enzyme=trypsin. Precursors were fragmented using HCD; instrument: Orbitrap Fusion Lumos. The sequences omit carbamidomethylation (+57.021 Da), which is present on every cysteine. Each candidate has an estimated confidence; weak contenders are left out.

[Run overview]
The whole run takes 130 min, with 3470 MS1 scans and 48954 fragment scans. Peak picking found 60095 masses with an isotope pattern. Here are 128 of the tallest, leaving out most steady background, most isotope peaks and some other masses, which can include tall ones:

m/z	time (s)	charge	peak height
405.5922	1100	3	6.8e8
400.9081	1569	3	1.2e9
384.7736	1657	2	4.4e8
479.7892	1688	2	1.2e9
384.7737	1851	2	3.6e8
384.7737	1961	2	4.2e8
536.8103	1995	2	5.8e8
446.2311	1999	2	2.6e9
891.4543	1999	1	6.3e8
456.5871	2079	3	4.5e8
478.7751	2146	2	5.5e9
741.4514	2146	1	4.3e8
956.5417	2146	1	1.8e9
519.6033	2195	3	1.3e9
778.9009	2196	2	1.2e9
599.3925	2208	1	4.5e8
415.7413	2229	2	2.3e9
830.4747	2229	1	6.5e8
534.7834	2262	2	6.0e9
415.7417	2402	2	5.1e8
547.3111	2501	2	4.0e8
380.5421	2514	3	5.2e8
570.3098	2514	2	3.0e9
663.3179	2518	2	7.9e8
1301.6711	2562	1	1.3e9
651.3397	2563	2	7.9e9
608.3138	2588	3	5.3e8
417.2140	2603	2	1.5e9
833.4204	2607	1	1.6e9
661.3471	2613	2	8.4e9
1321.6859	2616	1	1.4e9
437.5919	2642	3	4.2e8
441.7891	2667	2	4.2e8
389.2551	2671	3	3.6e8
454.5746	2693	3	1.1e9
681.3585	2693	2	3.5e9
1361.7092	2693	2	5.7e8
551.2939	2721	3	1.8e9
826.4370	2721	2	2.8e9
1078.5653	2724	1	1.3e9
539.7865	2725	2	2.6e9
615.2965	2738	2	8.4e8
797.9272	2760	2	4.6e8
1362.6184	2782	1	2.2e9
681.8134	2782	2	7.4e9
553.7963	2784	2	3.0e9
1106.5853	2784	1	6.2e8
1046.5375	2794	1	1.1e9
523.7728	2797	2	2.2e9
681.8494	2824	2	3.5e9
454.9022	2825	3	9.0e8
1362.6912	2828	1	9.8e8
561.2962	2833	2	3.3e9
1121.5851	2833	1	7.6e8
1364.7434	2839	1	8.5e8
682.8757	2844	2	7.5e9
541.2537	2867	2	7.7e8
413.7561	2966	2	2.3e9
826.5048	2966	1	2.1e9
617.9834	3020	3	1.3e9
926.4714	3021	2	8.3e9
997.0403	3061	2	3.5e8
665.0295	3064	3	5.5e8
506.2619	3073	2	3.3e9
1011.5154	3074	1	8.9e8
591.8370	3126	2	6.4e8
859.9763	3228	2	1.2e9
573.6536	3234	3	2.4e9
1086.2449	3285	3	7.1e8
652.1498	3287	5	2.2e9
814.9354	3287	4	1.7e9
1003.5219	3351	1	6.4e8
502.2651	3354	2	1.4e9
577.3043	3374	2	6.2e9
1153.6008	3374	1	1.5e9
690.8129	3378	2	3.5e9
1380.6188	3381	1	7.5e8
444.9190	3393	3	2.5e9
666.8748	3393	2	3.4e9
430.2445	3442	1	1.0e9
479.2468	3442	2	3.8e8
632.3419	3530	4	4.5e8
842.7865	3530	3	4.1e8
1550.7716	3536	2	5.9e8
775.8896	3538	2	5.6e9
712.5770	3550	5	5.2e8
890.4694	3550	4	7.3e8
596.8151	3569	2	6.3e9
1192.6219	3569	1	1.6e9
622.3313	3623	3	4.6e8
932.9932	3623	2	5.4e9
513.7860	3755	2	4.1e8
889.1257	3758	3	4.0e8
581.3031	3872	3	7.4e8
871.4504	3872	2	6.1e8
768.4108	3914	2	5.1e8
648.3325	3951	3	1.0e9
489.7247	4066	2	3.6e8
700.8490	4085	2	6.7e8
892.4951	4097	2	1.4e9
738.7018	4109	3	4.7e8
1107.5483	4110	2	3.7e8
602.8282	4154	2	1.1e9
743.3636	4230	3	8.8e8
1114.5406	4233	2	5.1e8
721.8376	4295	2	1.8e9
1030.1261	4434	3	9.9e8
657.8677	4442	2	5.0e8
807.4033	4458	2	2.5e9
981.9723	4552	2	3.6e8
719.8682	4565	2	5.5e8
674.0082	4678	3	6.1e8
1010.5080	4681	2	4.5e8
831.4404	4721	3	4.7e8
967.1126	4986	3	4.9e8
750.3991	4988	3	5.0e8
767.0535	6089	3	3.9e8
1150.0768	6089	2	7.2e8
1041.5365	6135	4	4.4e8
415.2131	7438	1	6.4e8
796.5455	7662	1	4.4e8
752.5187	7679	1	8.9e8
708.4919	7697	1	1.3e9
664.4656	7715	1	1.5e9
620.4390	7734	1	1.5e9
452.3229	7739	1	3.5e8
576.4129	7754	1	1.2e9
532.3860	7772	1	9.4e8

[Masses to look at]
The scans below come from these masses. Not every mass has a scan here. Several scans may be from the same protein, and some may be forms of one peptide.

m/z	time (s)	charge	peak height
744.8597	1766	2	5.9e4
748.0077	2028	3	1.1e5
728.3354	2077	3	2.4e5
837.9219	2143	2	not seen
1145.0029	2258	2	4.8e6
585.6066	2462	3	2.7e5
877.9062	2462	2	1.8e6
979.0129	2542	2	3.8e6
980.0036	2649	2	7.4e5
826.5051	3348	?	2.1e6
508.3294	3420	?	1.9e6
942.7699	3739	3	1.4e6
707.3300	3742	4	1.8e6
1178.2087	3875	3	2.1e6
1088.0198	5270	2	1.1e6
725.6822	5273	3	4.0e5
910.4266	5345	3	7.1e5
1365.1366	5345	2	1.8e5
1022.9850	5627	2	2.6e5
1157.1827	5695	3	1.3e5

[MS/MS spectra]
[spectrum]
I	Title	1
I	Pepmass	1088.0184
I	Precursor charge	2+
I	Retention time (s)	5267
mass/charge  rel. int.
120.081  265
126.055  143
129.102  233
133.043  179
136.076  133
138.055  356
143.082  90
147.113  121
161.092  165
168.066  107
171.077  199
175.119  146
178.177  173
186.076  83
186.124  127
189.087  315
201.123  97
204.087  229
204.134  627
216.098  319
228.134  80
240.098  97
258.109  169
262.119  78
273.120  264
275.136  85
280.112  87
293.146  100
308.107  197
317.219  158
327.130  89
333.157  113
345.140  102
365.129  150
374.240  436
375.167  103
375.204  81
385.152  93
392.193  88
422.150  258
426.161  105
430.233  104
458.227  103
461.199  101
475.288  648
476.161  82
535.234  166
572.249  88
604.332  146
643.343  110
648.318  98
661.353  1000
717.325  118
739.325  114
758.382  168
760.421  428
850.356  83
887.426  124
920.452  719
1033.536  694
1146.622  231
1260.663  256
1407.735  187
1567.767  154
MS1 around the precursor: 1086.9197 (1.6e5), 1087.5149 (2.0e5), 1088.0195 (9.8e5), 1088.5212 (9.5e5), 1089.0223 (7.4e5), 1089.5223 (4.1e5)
Putative peptide: STSQGFCFNILCVGETGIGK
Certainty: 99%
Next best: none close
Source protein: Septin-11 (Septin11, Q8C1B7)
Assigned peaks:
| m/z | ion |
|---|---|
| 120.081 | imm. F |
| 129.102 | y1-H2O+ |
| 133.043 | imm. C(cam) |
| 147.113 | y1+ |
| 161.092 | a2+ |
| 171.077 | b2-H2O+ |
| 186.124 | y2-H2O+ |
| 189.087 | b2+ |
| 204.134 | y2+ |
| 216.098 | internal-SQ |
| 228.134 | internal-NI |
| 258.109 | b3-H2O+ |
| 262.119 | internal-FN |
| 273.120 | internal-SQG |
| 280.112 | internal-FC-CO |
| 308.107 | internal-FC |
| 317.219 | y3+ |
| 333.157 | internal-QGF |
| 345.140 | internal-GETG |
| 365.129 | internal-GFC |
| 374.240 | y4+ |
| 375.204 | internal-FNI |
| 422.150 | internal-CFN |
| 461.199 | b5+ |
| 475.288 | y5+ |
| 535.234 | internal-CFNI |
| 604.332 | y6+ |
| 643.343 | y7-H2O+ |
| 661.353 | y7+ |
| 760.421 | y8+ |
| 920.452 | y9+ |
| 1033.536 | y10+ |
| 1146.622 | y11+ |
| 1260.663 | y12+ |
| 1407.735 | y13+ |
| 1567.767 | y14+ |

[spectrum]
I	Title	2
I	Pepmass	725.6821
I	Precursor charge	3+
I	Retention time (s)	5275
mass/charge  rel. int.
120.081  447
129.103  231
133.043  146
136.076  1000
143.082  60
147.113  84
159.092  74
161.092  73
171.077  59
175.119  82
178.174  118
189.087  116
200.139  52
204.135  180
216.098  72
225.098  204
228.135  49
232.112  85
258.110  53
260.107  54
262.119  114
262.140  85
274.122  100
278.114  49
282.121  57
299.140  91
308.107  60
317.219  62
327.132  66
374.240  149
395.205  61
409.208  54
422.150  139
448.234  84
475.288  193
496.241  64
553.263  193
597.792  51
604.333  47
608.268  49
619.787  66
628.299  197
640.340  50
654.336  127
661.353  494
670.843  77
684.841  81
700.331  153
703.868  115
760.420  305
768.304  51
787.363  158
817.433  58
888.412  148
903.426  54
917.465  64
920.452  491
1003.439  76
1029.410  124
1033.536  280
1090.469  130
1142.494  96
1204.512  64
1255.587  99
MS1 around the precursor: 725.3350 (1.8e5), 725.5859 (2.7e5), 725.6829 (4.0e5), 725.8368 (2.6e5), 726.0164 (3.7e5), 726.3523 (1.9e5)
Same neutral mass as scan 1, at another charge and at about the same time. Recurring here: that scan's y3+, y4+, y5+, y6+, y7+, y8+, y9+ and y10+.
Putative peptide: STSQGFCFNILCVGETGIGK
Certainty: 99%
Next best: none close
Source protein: Septin-11 (Septin11, Q8C1B7)
Assigned peaks:
| m/z | ion |
|---|---|
| 120.081 | imm. F |
| 129.103 | y1-H2O+ |
| 133.043 | imm. C(cam) |
| 147.113 | y1+ |
| 161.092 | a2+ |
| 171.077 | b2-H2O+ |
| 189.087 | b2+ |
| 200.139 | internal-NI-CO |
| 204.135 | y2+ |
| 216.098 | internal-SQ |
| 228.135 | internal-NI |
| 232.112 | internal-CV-CO |
| 258.110 | b3-H2O+ |
| 260.107 | internal-CV |
| 262.119 | internal-FN |
| 274.122 | internal-LC |
| 308.107 | internal-FC |
| 317.219 | y3+ |
| 374.240 | y4+ |
| 422.150 | internal-CFN |
| 475.288 | y5+ |
| 604.333 | y6+ |
| 608.268 | b6+ |
| 661.353 | y7+ |
| 760.420 | y8+ |
| 768.304 | b7+ |
| 903.426 | y9-NH3+ |
| 920.452 | y9+ |
| 1029.410 | b9+ |
| 1033.536 | y10+ |
| 1142.494 | b10+ |
| 1255.587 | b11+ |
Likely also present: SHGLKPMAFNDGIYYNSDTSFGSFDK/4 at m/z 725.33, with b2+ 225.098, y2+ 262.140, b3+ 282.121, b4+ 395.205, y3+ 409.208, y4+ 496.241, y5+ 553.263, y6+ 700.331, y7+ 787.363, y8+ 888.412, y9+ 1003.439, y10+ 1090.469, y11+ 1204.512

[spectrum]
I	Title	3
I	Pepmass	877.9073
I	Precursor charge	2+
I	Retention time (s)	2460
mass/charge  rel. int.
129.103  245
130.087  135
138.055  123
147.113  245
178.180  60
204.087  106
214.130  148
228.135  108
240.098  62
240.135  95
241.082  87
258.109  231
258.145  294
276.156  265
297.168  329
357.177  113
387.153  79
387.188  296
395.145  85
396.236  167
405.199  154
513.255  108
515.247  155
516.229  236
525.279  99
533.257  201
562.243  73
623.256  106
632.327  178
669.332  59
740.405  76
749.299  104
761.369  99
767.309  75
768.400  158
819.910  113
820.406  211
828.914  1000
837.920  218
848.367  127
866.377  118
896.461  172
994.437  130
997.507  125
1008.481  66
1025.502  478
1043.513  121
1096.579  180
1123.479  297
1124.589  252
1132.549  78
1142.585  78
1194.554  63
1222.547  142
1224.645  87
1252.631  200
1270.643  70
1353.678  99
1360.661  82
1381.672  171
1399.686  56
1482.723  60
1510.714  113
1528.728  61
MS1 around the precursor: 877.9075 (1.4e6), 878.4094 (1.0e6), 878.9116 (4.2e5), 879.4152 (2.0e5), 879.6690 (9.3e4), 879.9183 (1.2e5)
Putative peptide: RGT[Phospho]VEGSVQEVQEEK
Certainty: 99%
Next best: none close
Source protein: PHD finger protein 24 (Phf24, Q80TL4)
Assigned peaks:
| m/z | ion |
|---|---|
| 129.103 | y1-H2O+ |
| 130.087 | y1-NH3+ |
| 147.113 | y1+ |
| 214.130 | b2+ |
| 228.135 | internal-VQ |
| 240.098 | internal-QE-H2O |
| 258.109 | internal-QE |
| 258.145 | y2-H2O+ |
| 276.156 | y2+ |
| 297.168 | b3-H3PO4+ |
| 357.177 | internal-VQE |
| 387.153 | internal-QEE |
| 387.188 | y3-H2O+ |
| 395.145 | b3+ |
| 396.236 | b4-H3PO4+ |
| 405.199 | y3+ |
| 513.255 | b10-H3PO4++ |
| 515.247 | y4-H2O+ |
| 516.229 | y4-NH3+ |
| 525.279 | b5-H3PO4+ |
| 533.257 | y4+ |
| 562.243 | b10++ |
| 623.256 | b5+ |
| 632.327 | y5+ |
| 669.332 | b7-H3PO4+ |
| 749.299 | b7-H2O+ |
| 761.369 | y6+ |
| 767.309 | b7+ |
| 768.400 | b8-H3PO4+ |
| 828.914 | precursor-H3PO4++ |
| 848.367 | b8-H2O+ |
| 866.377 | b8+ |
| 896.461 | b9-H3PO4+ |
| 994.437 | b9+ |
| 1025.502 | b10-H3PO4+ |
| 1123.479 | b10+ |
| 1132.549 | y10+ |
| 1194.554 | a11+ |
| 1222.547 | b11+ |
| 1252.631 | b12-H3PO4+ |
| 1360.661 | y12+ |
| 1381.672 | b13-H3PO4+ |
| 1510.714 | b14-H3PO4+ |

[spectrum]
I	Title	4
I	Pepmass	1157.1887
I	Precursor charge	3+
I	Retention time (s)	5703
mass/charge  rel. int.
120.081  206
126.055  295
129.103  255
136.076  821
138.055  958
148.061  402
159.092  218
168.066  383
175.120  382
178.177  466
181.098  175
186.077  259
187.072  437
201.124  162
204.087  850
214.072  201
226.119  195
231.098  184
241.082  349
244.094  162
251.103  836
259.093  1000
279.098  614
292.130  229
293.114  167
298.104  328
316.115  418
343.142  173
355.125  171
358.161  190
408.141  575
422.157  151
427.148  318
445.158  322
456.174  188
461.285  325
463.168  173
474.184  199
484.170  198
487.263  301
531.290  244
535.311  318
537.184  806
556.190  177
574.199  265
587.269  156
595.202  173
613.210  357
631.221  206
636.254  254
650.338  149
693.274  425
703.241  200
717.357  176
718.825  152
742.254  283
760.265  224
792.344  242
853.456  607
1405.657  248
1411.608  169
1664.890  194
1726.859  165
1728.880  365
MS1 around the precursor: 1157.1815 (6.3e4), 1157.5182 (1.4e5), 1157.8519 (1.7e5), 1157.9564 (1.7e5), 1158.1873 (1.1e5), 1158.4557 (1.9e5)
Putative peptide: ADYQAVDDEIEANIEEIDANEEDIDDGFRR
Certainty: 60%
Next best: none close
Source protein: Calpain-2 catalytic subunit (Capn2, O08529), if the peptide is right
Assigned peaks:
| m/z | ion |
|---|---|
| 120.081 | imm. F |
| 136.076 | imm. Y |
| 175.120 | y1+ |
| 187.072 | b2+ |
| 535.311 | y4+ |
| 650.338 | y5+ |
| 718.825 | y12++ |
| 1411.608 | y24++ |

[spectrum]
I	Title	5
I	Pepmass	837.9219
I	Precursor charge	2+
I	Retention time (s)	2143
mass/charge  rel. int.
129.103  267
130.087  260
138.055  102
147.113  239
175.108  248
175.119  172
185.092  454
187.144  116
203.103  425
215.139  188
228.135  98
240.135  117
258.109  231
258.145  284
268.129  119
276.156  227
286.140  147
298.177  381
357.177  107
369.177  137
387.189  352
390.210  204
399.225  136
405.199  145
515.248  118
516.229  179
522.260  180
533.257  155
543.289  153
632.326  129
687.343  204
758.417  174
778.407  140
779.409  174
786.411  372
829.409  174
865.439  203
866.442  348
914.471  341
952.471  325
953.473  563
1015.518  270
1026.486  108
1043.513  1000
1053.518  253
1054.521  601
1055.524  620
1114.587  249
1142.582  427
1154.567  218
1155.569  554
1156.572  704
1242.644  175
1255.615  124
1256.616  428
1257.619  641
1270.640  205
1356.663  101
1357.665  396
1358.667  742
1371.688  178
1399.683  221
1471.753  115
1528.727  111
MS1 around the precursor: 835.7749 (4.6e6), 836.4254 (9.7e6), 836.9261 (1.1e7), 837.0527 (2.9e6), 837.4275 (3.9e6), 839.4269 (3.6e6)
Relative to scan 3, the neutral mass is about 79.97 Da lighter. The peaks in common include scan 3's y1+, y2+, y3+, y4+ and y5+. Moved by the same mass: scan 3's b5+ to 543.289, b7+ to 687.343, b8+ to 786.411, b9+ to 914.471, b10+ to 1043.513.
Putative peptide: RGTVEGSVQEVQEEK
Certainty: 99%
Next best: none close
Source protein: PHD finger protein 24 (Phf24, Q80TL4)
Assigned peaks:
| m/z | ion |
|---|---|
| 129.103 | y1-H2O+ |
| 130.087 | y1-NH3+ |
| 147.113 | y1+ |
| 258.145 | y2-H2O+ |
| 268.129 | internal-VEG-H2O |
| 276.156 | y2+ |
| 286.140 | internal-VEG |
| 357.177 | internal-VQE |
| 387.189 | y3-H2O+ |
| 405.199 | y3+ |
| 515.248 | y4-H2O+ |
| 516.229 | y4-NH3+ |
| 522.260 | b10++ |
| 533.257 | y4+ |
| 543.289 | b5+ |
| 632.326 | y5+ |
| 687.343 | b7+ |
| 758.417 | a8+ |
| 786.411 | b8+ |
| 829.409 | precursor-NH3++ |
| 914.471 | b9+ |
| 1015.518 | a10+ |
| 1026.486 | b10-NH3+ |
| 1043.513 | b10+ |
| 1114.587 | a11+ |
| 1142.582 | b11+ |
| 1242.644 | a12+ |
| 1270.640 | b12+ |
| 1371.688 | a13+ |
| 1399.683 | b13+ |
| 1528.727 | b14+ |
Likely also present: TTITTTTSSSTTVGSAR/2 at m/z 836.42, with y1+ 175.119, b2+ 203.103, y4+ 390.210, y8+ 778.407, y9+ 865.439, y10+ 952.471, y11+ 1053.518, y12+ 1154.567, y13+ 1255.615, y14+ 1356.663

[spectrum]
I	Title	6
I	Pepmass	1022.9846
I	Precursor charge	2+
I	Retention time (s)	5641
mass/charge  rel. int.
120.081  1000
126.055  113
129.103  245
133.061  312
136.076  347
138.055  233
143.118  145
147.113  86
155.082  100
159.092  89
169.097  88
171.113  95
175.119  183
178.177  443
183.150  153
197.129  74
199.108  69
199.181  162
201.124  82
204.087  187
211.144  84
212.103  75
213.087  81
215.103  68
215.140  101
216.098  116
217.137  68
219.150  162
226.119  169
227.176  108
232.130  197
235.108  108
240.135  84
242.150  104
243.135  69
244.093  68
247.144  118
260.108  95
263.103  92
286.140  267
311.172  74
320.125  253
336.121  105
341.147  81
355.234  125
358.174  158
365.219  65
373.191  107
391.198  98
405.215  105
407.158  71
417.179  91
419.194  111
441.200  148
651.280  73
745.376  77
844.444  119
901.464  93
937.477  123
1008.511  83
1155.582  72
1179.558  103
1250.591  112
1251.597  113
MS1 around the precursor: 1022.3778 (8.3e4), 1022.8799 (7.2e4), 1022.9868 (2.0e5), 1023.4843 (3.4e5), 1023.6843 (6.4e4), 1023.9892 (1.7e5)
Putative peptide: ILQSSSEVGYDAMLGDFVN
Certainty: 99%
Next best: none close
Source protein: 60 kDa heat shock protein, mitochondrial (Hspd1, P63038)
Assigned peaks:
| m/z | ion |
|---|---|
| 120.081 | imm. F |
| 133.061 | y1+ |
| 136.076 | imm. Y |
| 199.181 | a2+ |
| 215.103 | y2-NH3+ |
| 227.176 | b2+ |
| 232.130 | y2+ |
| 286.140 | internal-EVG |
| 320.125 | internal-GDF |
| 336.121 | internal-GYD |
| 355.234 | b3+ |
| 373.191 | internal-AMLG |
| 407.158 | internal-GYDA |
| 417.179 | internal-MLGD |
| 419.194 | internal-GDFV |
| 745.376 | b7+ |
| 844.444 | b8+ |
| 901.464 | b9+ |
| 1179.558 | b11+ |
| 1250.591 | b12+ |
| 1251.597 | b12+ 13C |

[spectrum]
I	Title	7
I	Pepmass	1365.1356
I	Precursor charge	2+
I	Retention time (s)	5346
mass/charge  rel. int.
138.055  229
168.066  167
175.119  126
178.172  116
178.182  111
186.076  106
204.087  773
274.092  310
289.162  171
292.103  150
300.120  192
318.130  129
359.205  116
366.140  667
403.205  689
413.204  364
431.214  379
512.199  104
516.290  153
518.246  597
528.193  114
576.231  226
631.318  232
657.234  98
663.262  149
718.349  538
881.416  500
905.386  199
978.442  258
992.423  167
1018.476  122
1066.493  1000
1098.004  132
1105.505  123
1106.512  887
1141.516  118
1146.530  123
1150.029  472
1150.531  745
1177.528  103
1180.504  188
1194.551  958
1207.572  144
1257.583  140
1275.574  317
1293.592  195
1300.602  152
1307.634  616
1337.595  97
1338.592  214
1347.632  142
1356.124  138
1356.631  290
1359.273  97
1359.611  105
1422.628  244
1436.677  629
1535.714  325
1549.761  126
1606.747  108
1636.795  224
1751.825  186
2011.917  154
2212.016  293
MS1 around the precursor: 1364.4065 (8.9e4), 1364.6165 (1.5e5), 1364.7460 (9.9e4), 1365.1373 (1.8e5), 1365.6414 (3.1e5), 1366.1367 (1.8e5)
Putative peptide: [Acetyl]-SSTLSPTDFDSLEIQGQYSDINNR
Certainty: 99%
Next best: none close
Source protein: Spectrin beta chain (Sptbn2, Q68FG2)
Assigned peaks:
| m/z | ion |
|---|---|
| 175.119 | y1+ |
| 289.162 | y2+ |
| 300.120 | b3-H2O+ |
| 318.130 | b3+ |
| 403.205 | y3+ |
| 413.204 | b4-H2O+ |
| 431.214 | b4+ |
| 516.290 | y4+ |
| 518.246 | b5+ |
| 576.231 | internal-PTDFD |
| 631.318 | y5+ |
| 663.262 | internal-PTDFDS |
| 718.349 | y6+ |
| 881.416 | y7+ |
| 978.442 | b9+ |
| 1066.493 | y9+ |
| 1098.004 | y19-NH3++ |
| 1106.512 | y19++ |
| 1141.516 | y20-NH3++ |
| 1150.029 | y20++ |
| 1150.531 | y20++ 13C |
| 1177.528 | y10-NH3+ |
| 1180.504 | b11+ |
| 1194.551 | y10+ |
| 1275.574 | b12-H2O+ |
| 1293.592 | b12+ |
| 1300.602 | y23++ |
| 1307.634 | y11+ |
| 1356.124 | precursor-H2O++ |
| 1356.631 | precursor-NH3++ |
| 1422.628 | b13+ |
| 1436.677 | y12+ |
| 1535.714 | b14+ |
| 1549.761 | y13+ |
| 1636.795 | y14+ |
| 1751.825 | y15+ |
| 2011.917 | b18+ |
| 2212.016 | y19+ |

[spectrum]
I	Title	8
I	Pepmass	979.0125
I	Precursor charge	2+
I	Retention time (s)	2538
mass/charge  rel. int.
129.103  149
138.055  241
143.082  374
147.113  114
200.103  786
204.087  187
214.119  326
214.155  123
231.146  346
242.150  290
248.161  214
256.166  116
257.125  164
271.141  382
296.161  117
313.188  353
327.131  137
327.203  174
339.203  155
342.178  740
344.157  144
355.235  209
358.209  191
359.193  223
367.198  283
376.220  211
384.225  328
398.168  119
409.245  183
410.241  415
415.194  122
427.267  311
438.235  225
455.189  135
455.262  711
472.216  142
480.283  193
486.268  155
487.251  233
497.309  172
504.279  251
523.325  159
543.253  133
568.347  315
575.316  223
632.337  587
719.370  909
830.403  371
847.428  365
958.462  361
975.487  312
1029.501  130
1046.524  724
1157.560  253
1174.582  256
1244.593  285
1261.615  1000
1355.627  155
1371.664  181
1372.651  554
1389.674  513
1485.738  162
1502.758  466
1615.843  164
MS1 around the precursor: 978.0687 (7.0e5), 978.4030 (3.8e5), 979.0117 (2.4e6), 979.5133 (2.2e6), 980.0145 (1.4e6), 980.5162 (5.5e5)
Putative peptide: AAAQLLQSQAQQSGAQQTK
Certainty: 99%
Next best: none close
Source protein: Septin-11 (Septin11, Q8C1B7)
Assigned peaks:
| m/z | ion |
|---|---|
| 129.103 | y1-H2O+ |
| 143.082 | b2+ |
| 147.113 | y1+ |
| 200.103 | internal-AQ |
| 214.119 | b3+ |
| 214.155 | internal-QL-CO |
| 242.150 | internal-QL |
| 248.161 | y2+ |
| 257.125 | internal-QQ |
| 271.141 | internal-AAQ |
| 313.188 | internal-AQL |
| 342.178 | b4+ |
| 344.157 | internal-QSQ |
| 355.235 | internal-QLL |
| 358.209 | y3-H2O+ |
| 359.193 | y3-NH3+ |
| 376.220 | y3+ |
| 384.225 | internal-AAQL |
| 415.194 | internal-QSQA |
| 427.267 | a5+ |
| 438.235 | b5-NH3+ |
| 455.262 | b5+ |
| 486.268 | y4-H2O+ |
| 487.251 | y4-NH3+ |
| 504.279 | y4+ |
| 568.347 | b6+ |
| 575.316 | y5+ |
| 632.337 | y6+ |
| 719.370 | y7+ |
| 830.403 | y8-NH3+ |
| 847.428 | y8+ |
| 958.462 | y9-NH3+ |
| 975.487 | y9+ |
| 1029.501 | y10-NH3+ |
| 1046.524 | y10+ |
| 1157.560 | y11-NH3+ |
| 1174.582 | y11+ |
| 1244.593 | y12-NH3+ |
| 1261.615 | y12+ |
| 1371.664 | y13-H2O+ |
| 1372.651 | y13-NH3+ |
| 1389.674 | y13+ |
| 1485.738 | y14-NH3+ |
| 1502.758 | y14+ |
| 1615.843 | y15+ |

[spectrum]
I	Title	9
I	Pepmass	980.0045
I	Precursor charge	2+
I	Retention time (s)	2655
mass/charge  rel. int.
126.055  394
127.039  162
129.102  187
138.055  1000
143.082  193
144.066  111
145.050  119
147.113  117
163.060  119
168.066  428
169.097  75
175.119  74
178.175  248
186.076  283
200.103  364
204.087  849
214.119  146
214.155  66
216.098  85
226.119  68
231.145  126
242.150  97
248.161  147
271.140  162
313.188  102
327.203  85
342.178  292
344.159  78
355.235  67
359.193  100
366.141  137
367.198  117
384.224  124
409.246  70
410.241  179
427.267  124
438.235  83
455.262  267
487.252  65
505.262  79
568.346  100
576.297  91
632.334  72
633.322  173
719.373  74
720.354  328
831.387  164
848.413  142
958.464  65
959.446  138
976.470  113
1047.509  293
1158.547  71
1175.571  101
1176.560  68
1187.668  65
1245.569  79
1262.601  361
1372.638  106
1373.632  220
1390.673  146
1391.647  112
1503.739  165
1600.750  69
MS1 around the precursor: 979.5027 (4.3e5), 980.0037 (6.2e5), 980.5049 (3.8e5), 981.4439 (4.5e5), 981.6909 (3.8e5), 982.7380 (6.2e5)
Putative peptide: AAAQLLQSQAQQSGAQQ[Deamidated]TK at M+1
Certainty: 90%
Next best: none close
Source protein: Septin-11 (Septin11, Q8C1B7)
Assigned peaks:
| m/z | ion |
|---|---|
| 129.102 | y1-H2O+ |
| 143.082 | b2+ |
| 147.113 | y1+ |
| 214.119 | b3+ |
| 216.098 | internal-SGA |
| 248.161 | y2+ |
| 271.140 | internal-AAQ |
| 313.188 | internal-AQL |
| 342.178 | b4+ |
| 344.159 | internal-QSQ |
| 355.235 | internal-QLL |
| 359.193 | y3-H2O+ |
| 384.224 | internal-AAQL |
| 427.267 | a5+ |
| 438.235 | b5-NH3+ |
| 455.262 | b5+ |
| 487.252 | y4-H2O+ |
| 505.262 | y4+ |
| 568.346 | b6+ |
| 576.297 | y5+ |
| 633.322 | y6+ |
| 720.354 | y7+ |
| 831.387 | y8-NH3+ |
| 848.413 | y8+ |
| 958.464 | y9-H2O+ |
| 959.446 | y9-NH3+ |
| 976.470 | y9+ |
| 1047.509 | y10+ |
| 1158.547 | y11-NH3+ |
| 1175.571 | y11+ |
| 1245.569 | y12-NH3+ |
| 1262.601 | y12+ |
| 1372.638 | y13-H2O+ |
| 1373.632 | y13-NH3+ |
| 1503.739 | y14+ |

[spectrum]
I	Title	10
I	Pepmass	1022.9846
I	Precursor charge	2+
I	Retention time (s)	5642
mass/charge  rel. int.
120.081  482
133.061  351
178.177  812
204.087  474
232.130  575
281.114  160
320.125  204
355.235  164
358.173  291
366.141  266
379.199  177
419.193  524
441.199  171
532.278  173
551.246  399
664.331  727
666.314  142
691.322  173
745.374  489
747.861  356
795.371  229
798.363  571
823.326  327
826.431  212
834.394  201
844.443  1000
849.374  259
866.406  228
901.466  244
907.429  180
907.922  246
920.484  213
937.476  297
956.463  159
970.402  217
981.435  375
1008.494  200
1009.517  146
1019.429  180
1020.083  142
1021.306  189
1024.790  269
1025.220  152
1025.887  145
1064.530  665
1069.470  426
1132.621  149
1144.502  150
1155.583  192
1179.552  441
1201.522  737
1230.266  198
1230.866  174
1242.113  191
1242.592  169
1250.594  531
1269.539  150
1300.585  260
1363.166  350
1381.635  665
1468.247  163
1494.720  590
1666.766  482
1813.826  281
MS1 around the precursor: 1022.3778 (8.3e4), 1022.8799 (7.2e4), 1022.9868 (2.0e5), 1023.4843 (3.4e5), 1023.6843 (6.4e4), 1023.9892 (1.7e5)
Same precursor as scan 6 and at about the same time. The peaks in common include scan 6's b3+, b7+, b8+, b9+, b11+, b12+, y1+ and y2+.
Putative peptide: ILQSSSEVGYDAMLGDFVN
Certainty: 99%
Next best: none close
Source protein: 60 kDa heat shock protein, mitochondrial (Hspd1, P63038)
Assigned peaks:
| m/z | ion |
|---|---|
| 120.081 | imm. F |
| 133.061 | y1+ |
| 232.130 | y2+ |
| 320.125 | internal-GDF |
| 355.235 | b3+ |
| 379.199 | y3+ |
| 419.193 | internal-GDFV |
| 551.246 | y5+ |
| 664.331 | y6+ |
| 745.374 | b7+ |
| 795.371 | y7+ |
| 826.431 | b8-H2O+ |
| 844.443 | b8+ |
| 866.406 | y8+ |
| 901.466 | b9+ |
| 981.435 | y9+ |
| 1064.530 | b10+ |
| 1144.502 | y10+ |
| 1179.552 | b11+ |
| 1201.522 | y11+ |
| 1250.594 | b12+ |
| 1300.585 | y12+ |
| 1381.635 | b13+ |
| 1494.720 | b14+ |
| 1666.766 | b16+ |
| 1813.826 | b17+ |

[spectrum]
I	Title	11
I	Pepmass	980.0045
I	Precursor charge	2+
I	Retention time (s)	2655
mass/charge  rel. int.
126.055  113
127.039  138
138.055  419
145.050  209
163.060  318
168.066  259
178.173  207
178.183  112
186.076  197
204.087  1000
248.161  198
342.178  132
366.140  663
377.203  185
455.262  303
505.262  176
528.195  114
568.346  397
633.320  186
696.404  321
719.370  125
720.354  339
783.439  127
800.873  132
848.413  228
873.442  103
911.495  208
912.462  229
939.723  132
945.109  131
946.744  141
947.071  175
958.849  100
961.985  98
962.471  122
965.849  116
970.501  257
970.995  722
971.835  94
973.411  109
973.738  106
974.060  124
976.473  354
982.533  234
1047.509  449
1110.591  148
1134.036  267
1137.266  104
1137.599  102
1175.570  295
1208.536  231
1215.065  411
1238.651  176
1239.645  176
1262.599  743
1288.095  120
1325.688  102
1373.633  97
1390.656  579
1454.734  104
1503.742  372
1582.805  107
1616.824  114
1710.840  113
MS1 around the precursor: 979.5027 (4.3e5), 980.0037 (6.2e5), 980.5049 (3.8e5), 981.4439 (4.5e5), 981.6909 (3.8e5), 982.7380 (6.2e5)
Putative peptide: AAAQLLQSQAQQSGAQQ[Deamidated]TK at M+1
Certainty: 90%
Next best: none close
Source protein: Septin-11 (Septin11, Q8C1B7)
Assigned peaks:
| m/z | ion |
|---|---|
| 248.161 | y2+ |
| 342.178 | b4+ |
| 377.203 | y3+ |
| 455.262 | b5+ |
| 505.262 | y4+ |
| 568.346 | b6+ |
| 633.320 | y6+ |
| 696.404 | b7+ |
| 720.354 | y7+ |
| 783.439 | b8+ |
| 848.413 | y8+ |
| 911.495 | b9+ |
| 970.501 | precursor-H2O++ |
| 970.995 | precursor-NH3++ |
| 976.473 | y9+ |
| 982.533 | b10+ |
| 1047.509 | y10+ |
| 1110.591 | b11+ |
| 1175.570 | y11+ |
| 1238.651 | b12+ |
| 1239.645 | b12+ 13C |
| 1262.599 | y12+ |
| 1325.688 | b13+ |
| 1373.633 | y13-NH3+ |
| 1390.656 | y13+ |
| 1503.742 | y14+ |
| 1616.824 | y15+ |
| 1710.840 | b17+ |

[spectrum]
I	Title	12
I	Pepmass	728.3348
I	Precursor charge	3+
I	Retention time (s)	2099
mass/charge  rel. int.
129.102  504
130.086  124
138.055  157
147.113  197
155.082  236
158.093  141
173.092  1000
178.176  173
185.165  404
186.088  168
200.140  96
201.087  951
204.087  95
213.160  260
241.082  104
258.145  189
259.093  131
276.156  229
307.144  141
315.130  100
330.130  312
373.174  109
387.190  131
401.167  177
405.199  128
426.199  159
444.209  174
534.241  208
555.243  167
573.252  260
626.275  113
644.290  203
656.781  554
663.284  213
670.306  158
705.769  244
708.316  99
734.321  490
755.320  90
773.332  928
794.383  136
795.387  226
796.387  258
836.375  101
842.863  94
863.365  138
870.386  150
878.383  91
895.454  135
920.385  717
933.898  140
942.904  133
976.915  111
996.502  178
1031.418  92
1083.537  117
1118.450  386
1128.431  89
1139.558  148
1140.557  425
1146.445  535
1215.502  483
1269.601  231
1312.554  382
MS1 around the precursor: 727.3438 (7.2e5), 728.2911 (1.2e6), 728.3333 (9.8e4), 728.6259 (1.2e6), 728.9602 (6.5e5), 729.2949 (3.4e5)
Putative peptide: VLEPTSTHESEHQSGAWCK
Certainty: 90%
Next best: none close
Source protein: Adhesion G protein-coupled receptor L1 (Adgrl1, Q80TR1)
Assigned peaks:
| m/z | ion |
|---|---|
| 129.102 | y1-H2O+ |
| 130.086 | y1-NH3+ |
| 147.113 | y1+ |
| 185.165 | a2+ |
| 213.160 | b2+ |
| 307.144 | y2+ |
| 708.316 | y6+ |
| 836.375 | y7+ |
| 976.915 | y17-H2O++ |

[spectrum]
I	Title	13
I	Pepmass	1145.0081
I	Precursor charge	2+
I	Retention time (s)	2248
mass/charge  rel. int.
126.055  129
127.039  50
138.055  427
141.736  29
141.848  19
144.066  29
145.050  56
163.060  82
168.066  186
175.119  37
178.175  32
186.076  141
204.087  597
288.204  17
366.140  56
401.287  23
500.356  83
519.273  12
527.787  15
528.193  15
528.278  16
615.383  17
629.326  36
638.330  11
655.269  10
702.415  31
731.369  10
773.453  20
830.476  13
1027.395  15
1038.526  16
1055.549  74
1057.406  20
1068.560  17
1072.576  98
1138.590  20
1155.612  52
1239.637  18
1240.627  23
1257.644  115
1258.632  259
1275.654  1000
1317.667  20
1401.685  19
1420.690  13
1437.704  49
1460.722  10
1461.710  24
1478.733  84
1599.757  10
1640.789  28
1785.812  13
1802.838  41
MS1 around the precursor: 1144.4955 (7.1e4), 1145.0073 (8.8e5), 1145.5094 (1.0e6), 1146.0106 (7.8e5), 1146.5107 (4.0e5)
Putative peptide: QGN[Glycan:HexNAc2Hex5]ASDVILR
Certainty: 90%
Next best: none close
Source protein: BTB/POZ domain-containing protein 17 (Btbd17, Q9DB72)
Assigned peaks:
| m/z | ion |
|---|---|
| 138.055 | ox HexNAc fragment |
| 144.066 | ox HexNAc fragment |
| 168.066 | ox HexNAc-2H2O |
| 175.119 | y1+ |
| 186.076 | ox HexNAc-H2O |
| 204.087 | ox HexNAc |
| 288.204 | y2+ |
| 366.140 | ox HexHexNAc |
| 401.287 | y3+ |
| 500.356 | y4+ |
| 528.193 | ox Hex2HexNAc |
| 615.383 | y5+ |
| 638.330 | Y1++ |
| 655.269 | b7-NH3+ |
| 702.415 | y6+ |
| 773.453 | y7+ |
| 1072.576 | Y0+ |
| 1275.654 | Y1+ |
| 1478.733 | Y2+ |
| 1640.789 | Y3+ |
| 1802.838 | Y4+ |

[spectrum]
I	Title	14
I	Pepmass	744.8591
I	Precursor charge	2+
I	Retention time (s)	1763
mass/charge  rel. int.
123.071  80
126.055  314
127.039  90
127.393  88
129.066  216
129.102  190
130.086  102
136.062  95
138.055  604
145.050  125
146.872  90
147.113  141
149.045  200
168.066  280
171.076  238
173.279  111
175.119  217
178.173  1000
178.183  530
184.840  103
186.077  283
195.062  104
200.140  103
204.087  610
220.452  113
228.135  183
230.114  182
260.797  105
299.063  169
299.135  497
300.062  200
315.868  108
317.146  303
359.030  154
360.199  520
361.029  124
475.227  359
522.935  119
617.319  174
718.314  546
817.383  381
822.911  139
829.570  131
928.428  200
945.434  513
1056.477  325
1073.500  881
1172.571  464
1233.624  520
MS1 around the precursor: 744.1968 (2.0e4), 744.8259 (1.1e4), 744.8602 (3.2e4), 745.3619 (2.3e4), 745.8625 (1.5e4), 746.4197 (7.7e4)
Putative peptide: STQVQQVQDDGQR
Certainty: 99%
Next best: none close
Source protein: Spectrin beta chain (Sptbn2, Q68FG2)
Assigned peaks:
| m/z | ion |
|---|---|
| 171.076 | b2-H2O+ |
| 175.119 | y1+ |
| 200.140 | internal-QV-CO |
| 228.135 | internal-QV |
| 230.114 | internal-TQ |
| 299.135 | b3-H2O+ |
| 317.146 | b3+ |
| 360.199 | y3+ |
| 475.227 | y4+ |
| 718.314 | y6+ |
| 817.383 | y7+ |
| 945.434 | y8+ |
| 1056.477 | y9-NH3+ |
| 1073.500 | y9+ |
| 1172.571 | y10+ |

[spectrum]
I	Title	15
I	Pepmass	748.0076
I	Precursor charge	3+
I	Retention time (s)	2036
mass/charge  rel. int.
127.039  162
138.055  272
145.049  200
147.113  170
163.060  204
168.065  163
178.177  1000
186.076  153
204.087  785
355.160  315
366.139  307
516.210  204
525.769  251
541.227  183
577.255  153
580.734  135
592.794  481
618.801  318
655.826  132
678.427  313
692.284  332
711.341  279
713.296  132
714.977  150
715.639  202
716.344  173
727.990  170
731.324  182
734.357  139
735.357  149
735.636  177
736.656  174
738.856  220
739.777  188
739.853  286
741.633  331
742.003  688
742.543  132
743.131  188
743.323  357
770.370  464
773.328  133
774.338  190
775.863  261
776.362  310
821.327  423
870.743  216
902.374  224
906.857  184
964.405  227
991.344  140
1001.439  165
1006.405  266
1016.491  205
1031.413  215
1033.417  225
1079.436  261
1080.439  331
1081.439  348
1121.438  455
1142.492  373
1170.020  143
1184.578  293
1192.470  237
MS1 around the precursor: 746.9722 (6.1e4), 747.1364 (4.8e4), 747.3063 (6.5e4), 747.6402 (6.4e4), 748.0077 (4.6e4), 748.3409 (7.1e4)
Putative peptide: LSLQHTQQNADGQEDGESER
Certainty: 90%
Next best: none close
Source protein: Carboxyl-terminal PDZ ligand of neuronal nitric oxide synthase protein (Nos1ap, Q9D3A8)
Assigned peaks:
| m/z | ion |
|---|---|
| 525.769 | b9++ |
| 577.255 | y5+ |
| 618.801 | b11++ |
| 692.284 | y6+ |
| 711.341 | b13++ |
| 742.003 | precursor-H2O+++ |
| 775.863 | b14++ |
| 776.362 | b14++ 13C |
| 821.327 | y7+ |
| 1006.405 | y9+ |
| 1121.438 | y10+ |
| 1192.470 | y11+ |
Likely also present: KGAEEEEEEEDDDSEEEIK/3 at m/z 746.97, with y1+ 147.113, y6+ 734.357, b7+ 773.328, b8+ 902.374, y8+ 964.405, b9+ 1031.413, y9+ 1079.436

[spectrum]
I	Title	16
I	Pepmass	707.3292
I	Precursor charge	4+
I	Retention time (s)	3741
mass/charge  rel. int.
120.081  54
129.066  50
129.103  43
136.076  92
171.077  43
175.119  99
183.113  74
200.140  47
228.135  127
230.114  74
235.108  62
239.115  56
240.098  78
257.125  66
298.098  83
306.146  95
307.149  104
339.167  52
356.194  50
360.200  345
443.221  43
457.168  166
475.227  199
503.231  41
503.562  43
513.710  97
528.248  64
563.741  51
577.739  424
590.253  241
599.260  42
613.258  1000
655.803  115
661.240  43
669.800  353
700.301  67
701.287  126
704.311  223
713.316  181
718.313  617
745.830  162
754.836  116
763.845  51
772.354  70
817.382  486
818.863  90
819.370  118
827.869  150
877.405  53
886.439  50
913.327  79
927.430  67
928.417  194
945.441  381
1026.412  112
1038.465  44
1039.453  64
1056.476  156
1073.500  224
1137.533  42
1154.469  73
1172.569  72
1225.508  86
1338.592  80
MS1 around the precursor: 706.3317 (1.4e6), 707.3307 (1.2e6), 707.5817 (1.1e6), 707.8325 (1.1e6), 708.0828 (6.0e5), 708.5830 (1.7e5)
Against scan 14, this peptide measures about 1337.58 Da heavier. Shared peaks include that scan's y1+, y3+, y4+, y6+, y7+, y8+, y9+ and y10+.
Putative peptide: HCAYEHDIQALSTQVQQVQDDGQR
Certainty: 99%
Next best: none close
Source protein: Spectrin beta chain (Sptbn2, Q68FG2)
Assigned peaks:
| m/z | ion |
|---|---|
| 136.076 | imm. Y |
| 175.119 | y1+ |
| 200.140 | internal-QV-CO |
| 228.135 | internal-QV |
| 230.114 | internal-TQ |
| 235.108 | internal-AY |
| 257.125 | internal-QQ |
| 298.098 | b2+ |
| 356.194 | internal-QVQ |
| 360.200 | y3+ |
| 457.168 | b7++ |
| 475.227 | y4+ |
| 513.710 | b8++ |
| 528.248 | y9-H2O++ |
| 577.739 | b9++ |
| 590.253 | y5+ |
| 613.258 | b10++ |
| 661.240 | b5+ |
| 669.800 | b11++ |
| 700.301 | y6-H2O+ |
| 701.287 | y6-NH3+ |
| 704.311 | b12-H2O++ |
| 713.316 | b12++ |
| 718.313 | y6+ |
| 754.836 | b13-H2O++ |
| 763.845 | b13++ |
| 817.382 | y7+ |
| 818.863 | b14-H2O++ |
| 819.370 | b14-H2O++ 13C |
| 827.869 | b14++ |
| 877.405 | b15++ |
| 913.327 | b7+ |
| 927.430 | y8-H2O+ |
| 928.417 | y8-NH3+ |
| 945.441 | y8+ |
| 1026.412 | b8+ |
| 1056.476 | y9-NH3+ |
| 1073.500 | y9+ |
| 1154.469 | b9+ |
| 1172.569 | y10+ |
| 1225.508 | b10+ |
| 1338.592 | b11+ |

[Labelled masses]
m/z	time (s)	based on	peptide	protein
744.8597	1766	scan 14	STQVQQVQDDGQR	Sptbn2
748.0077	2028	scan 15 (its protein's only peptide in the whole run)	LSLQHTQQNADGQEDGESER	Nos1ap (rests on one peptide)
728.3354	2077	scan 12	VLEPTSTHESEHQSGAWCK	Adgrl1
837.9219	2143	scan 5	RGTVEGSVQEVQEEK	Phf24
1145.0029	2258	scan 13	QGN[Glycan:HexNAc2Hex5]ASDVILR	Btbd17
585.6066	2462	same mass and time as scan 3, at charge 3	RGT[Phospho]VEGSVQEVQEEK	Phf24
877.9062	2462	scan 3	RGT[Phospho]VEGSVQEVQEEK	Phf24
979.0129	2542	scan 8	AAAQLLQSQAQQSGAQQTK	Septin11
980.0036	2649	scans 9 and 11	AAAQLLQSQAQQSGAQQ[Deamidated]TK at M+1	Septin11
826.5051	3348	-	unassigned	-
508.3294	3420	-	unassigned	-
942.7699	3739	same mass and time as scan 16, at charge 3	HCAYEHDIQALSTQVQQVQDDGQR	Sptbn2
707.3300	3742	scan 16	HCAYEHDIQALSTQVQQVQDDGQR	Sptbn2
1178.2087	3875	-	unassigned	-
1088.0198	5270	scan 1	STSQGFCFNILCVGETGIGK	Septin11
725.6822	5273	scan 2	STSQGFCFNILCVGETGIGK	Septin11
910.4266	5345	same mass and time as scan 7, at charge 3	[Acetyl]-SSTLSPTDFDSLEIQGQYSDINNR	Sptbn2
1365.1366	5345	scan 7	[Acetyl]-SSTLSPTDFDSLEIQGQYSDINNR	Sptbn2
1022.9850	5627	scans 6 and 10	ILQSSSEVGYDAMLGDFVN	Hspd1
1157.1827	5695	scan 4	ADYQAVDDEIEANIEEIDANEEDIDDGFRR (uncertain)	Capn2, if the peptide is right

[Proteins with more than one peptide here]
- Scans 1, 2, 8, 9 and 11: 2 peptides of Septin-11 (Septin11, Q8C1B7). These scans cover residues 35-54 and 400-418 of its 431 residues.
- Scans 7, 14 and 16: 3 peptides of Spectrin beta chain (Sptbn2, Q68FG2). These scans cover residues 2-25 and 1842-1865 of its 2388 residues.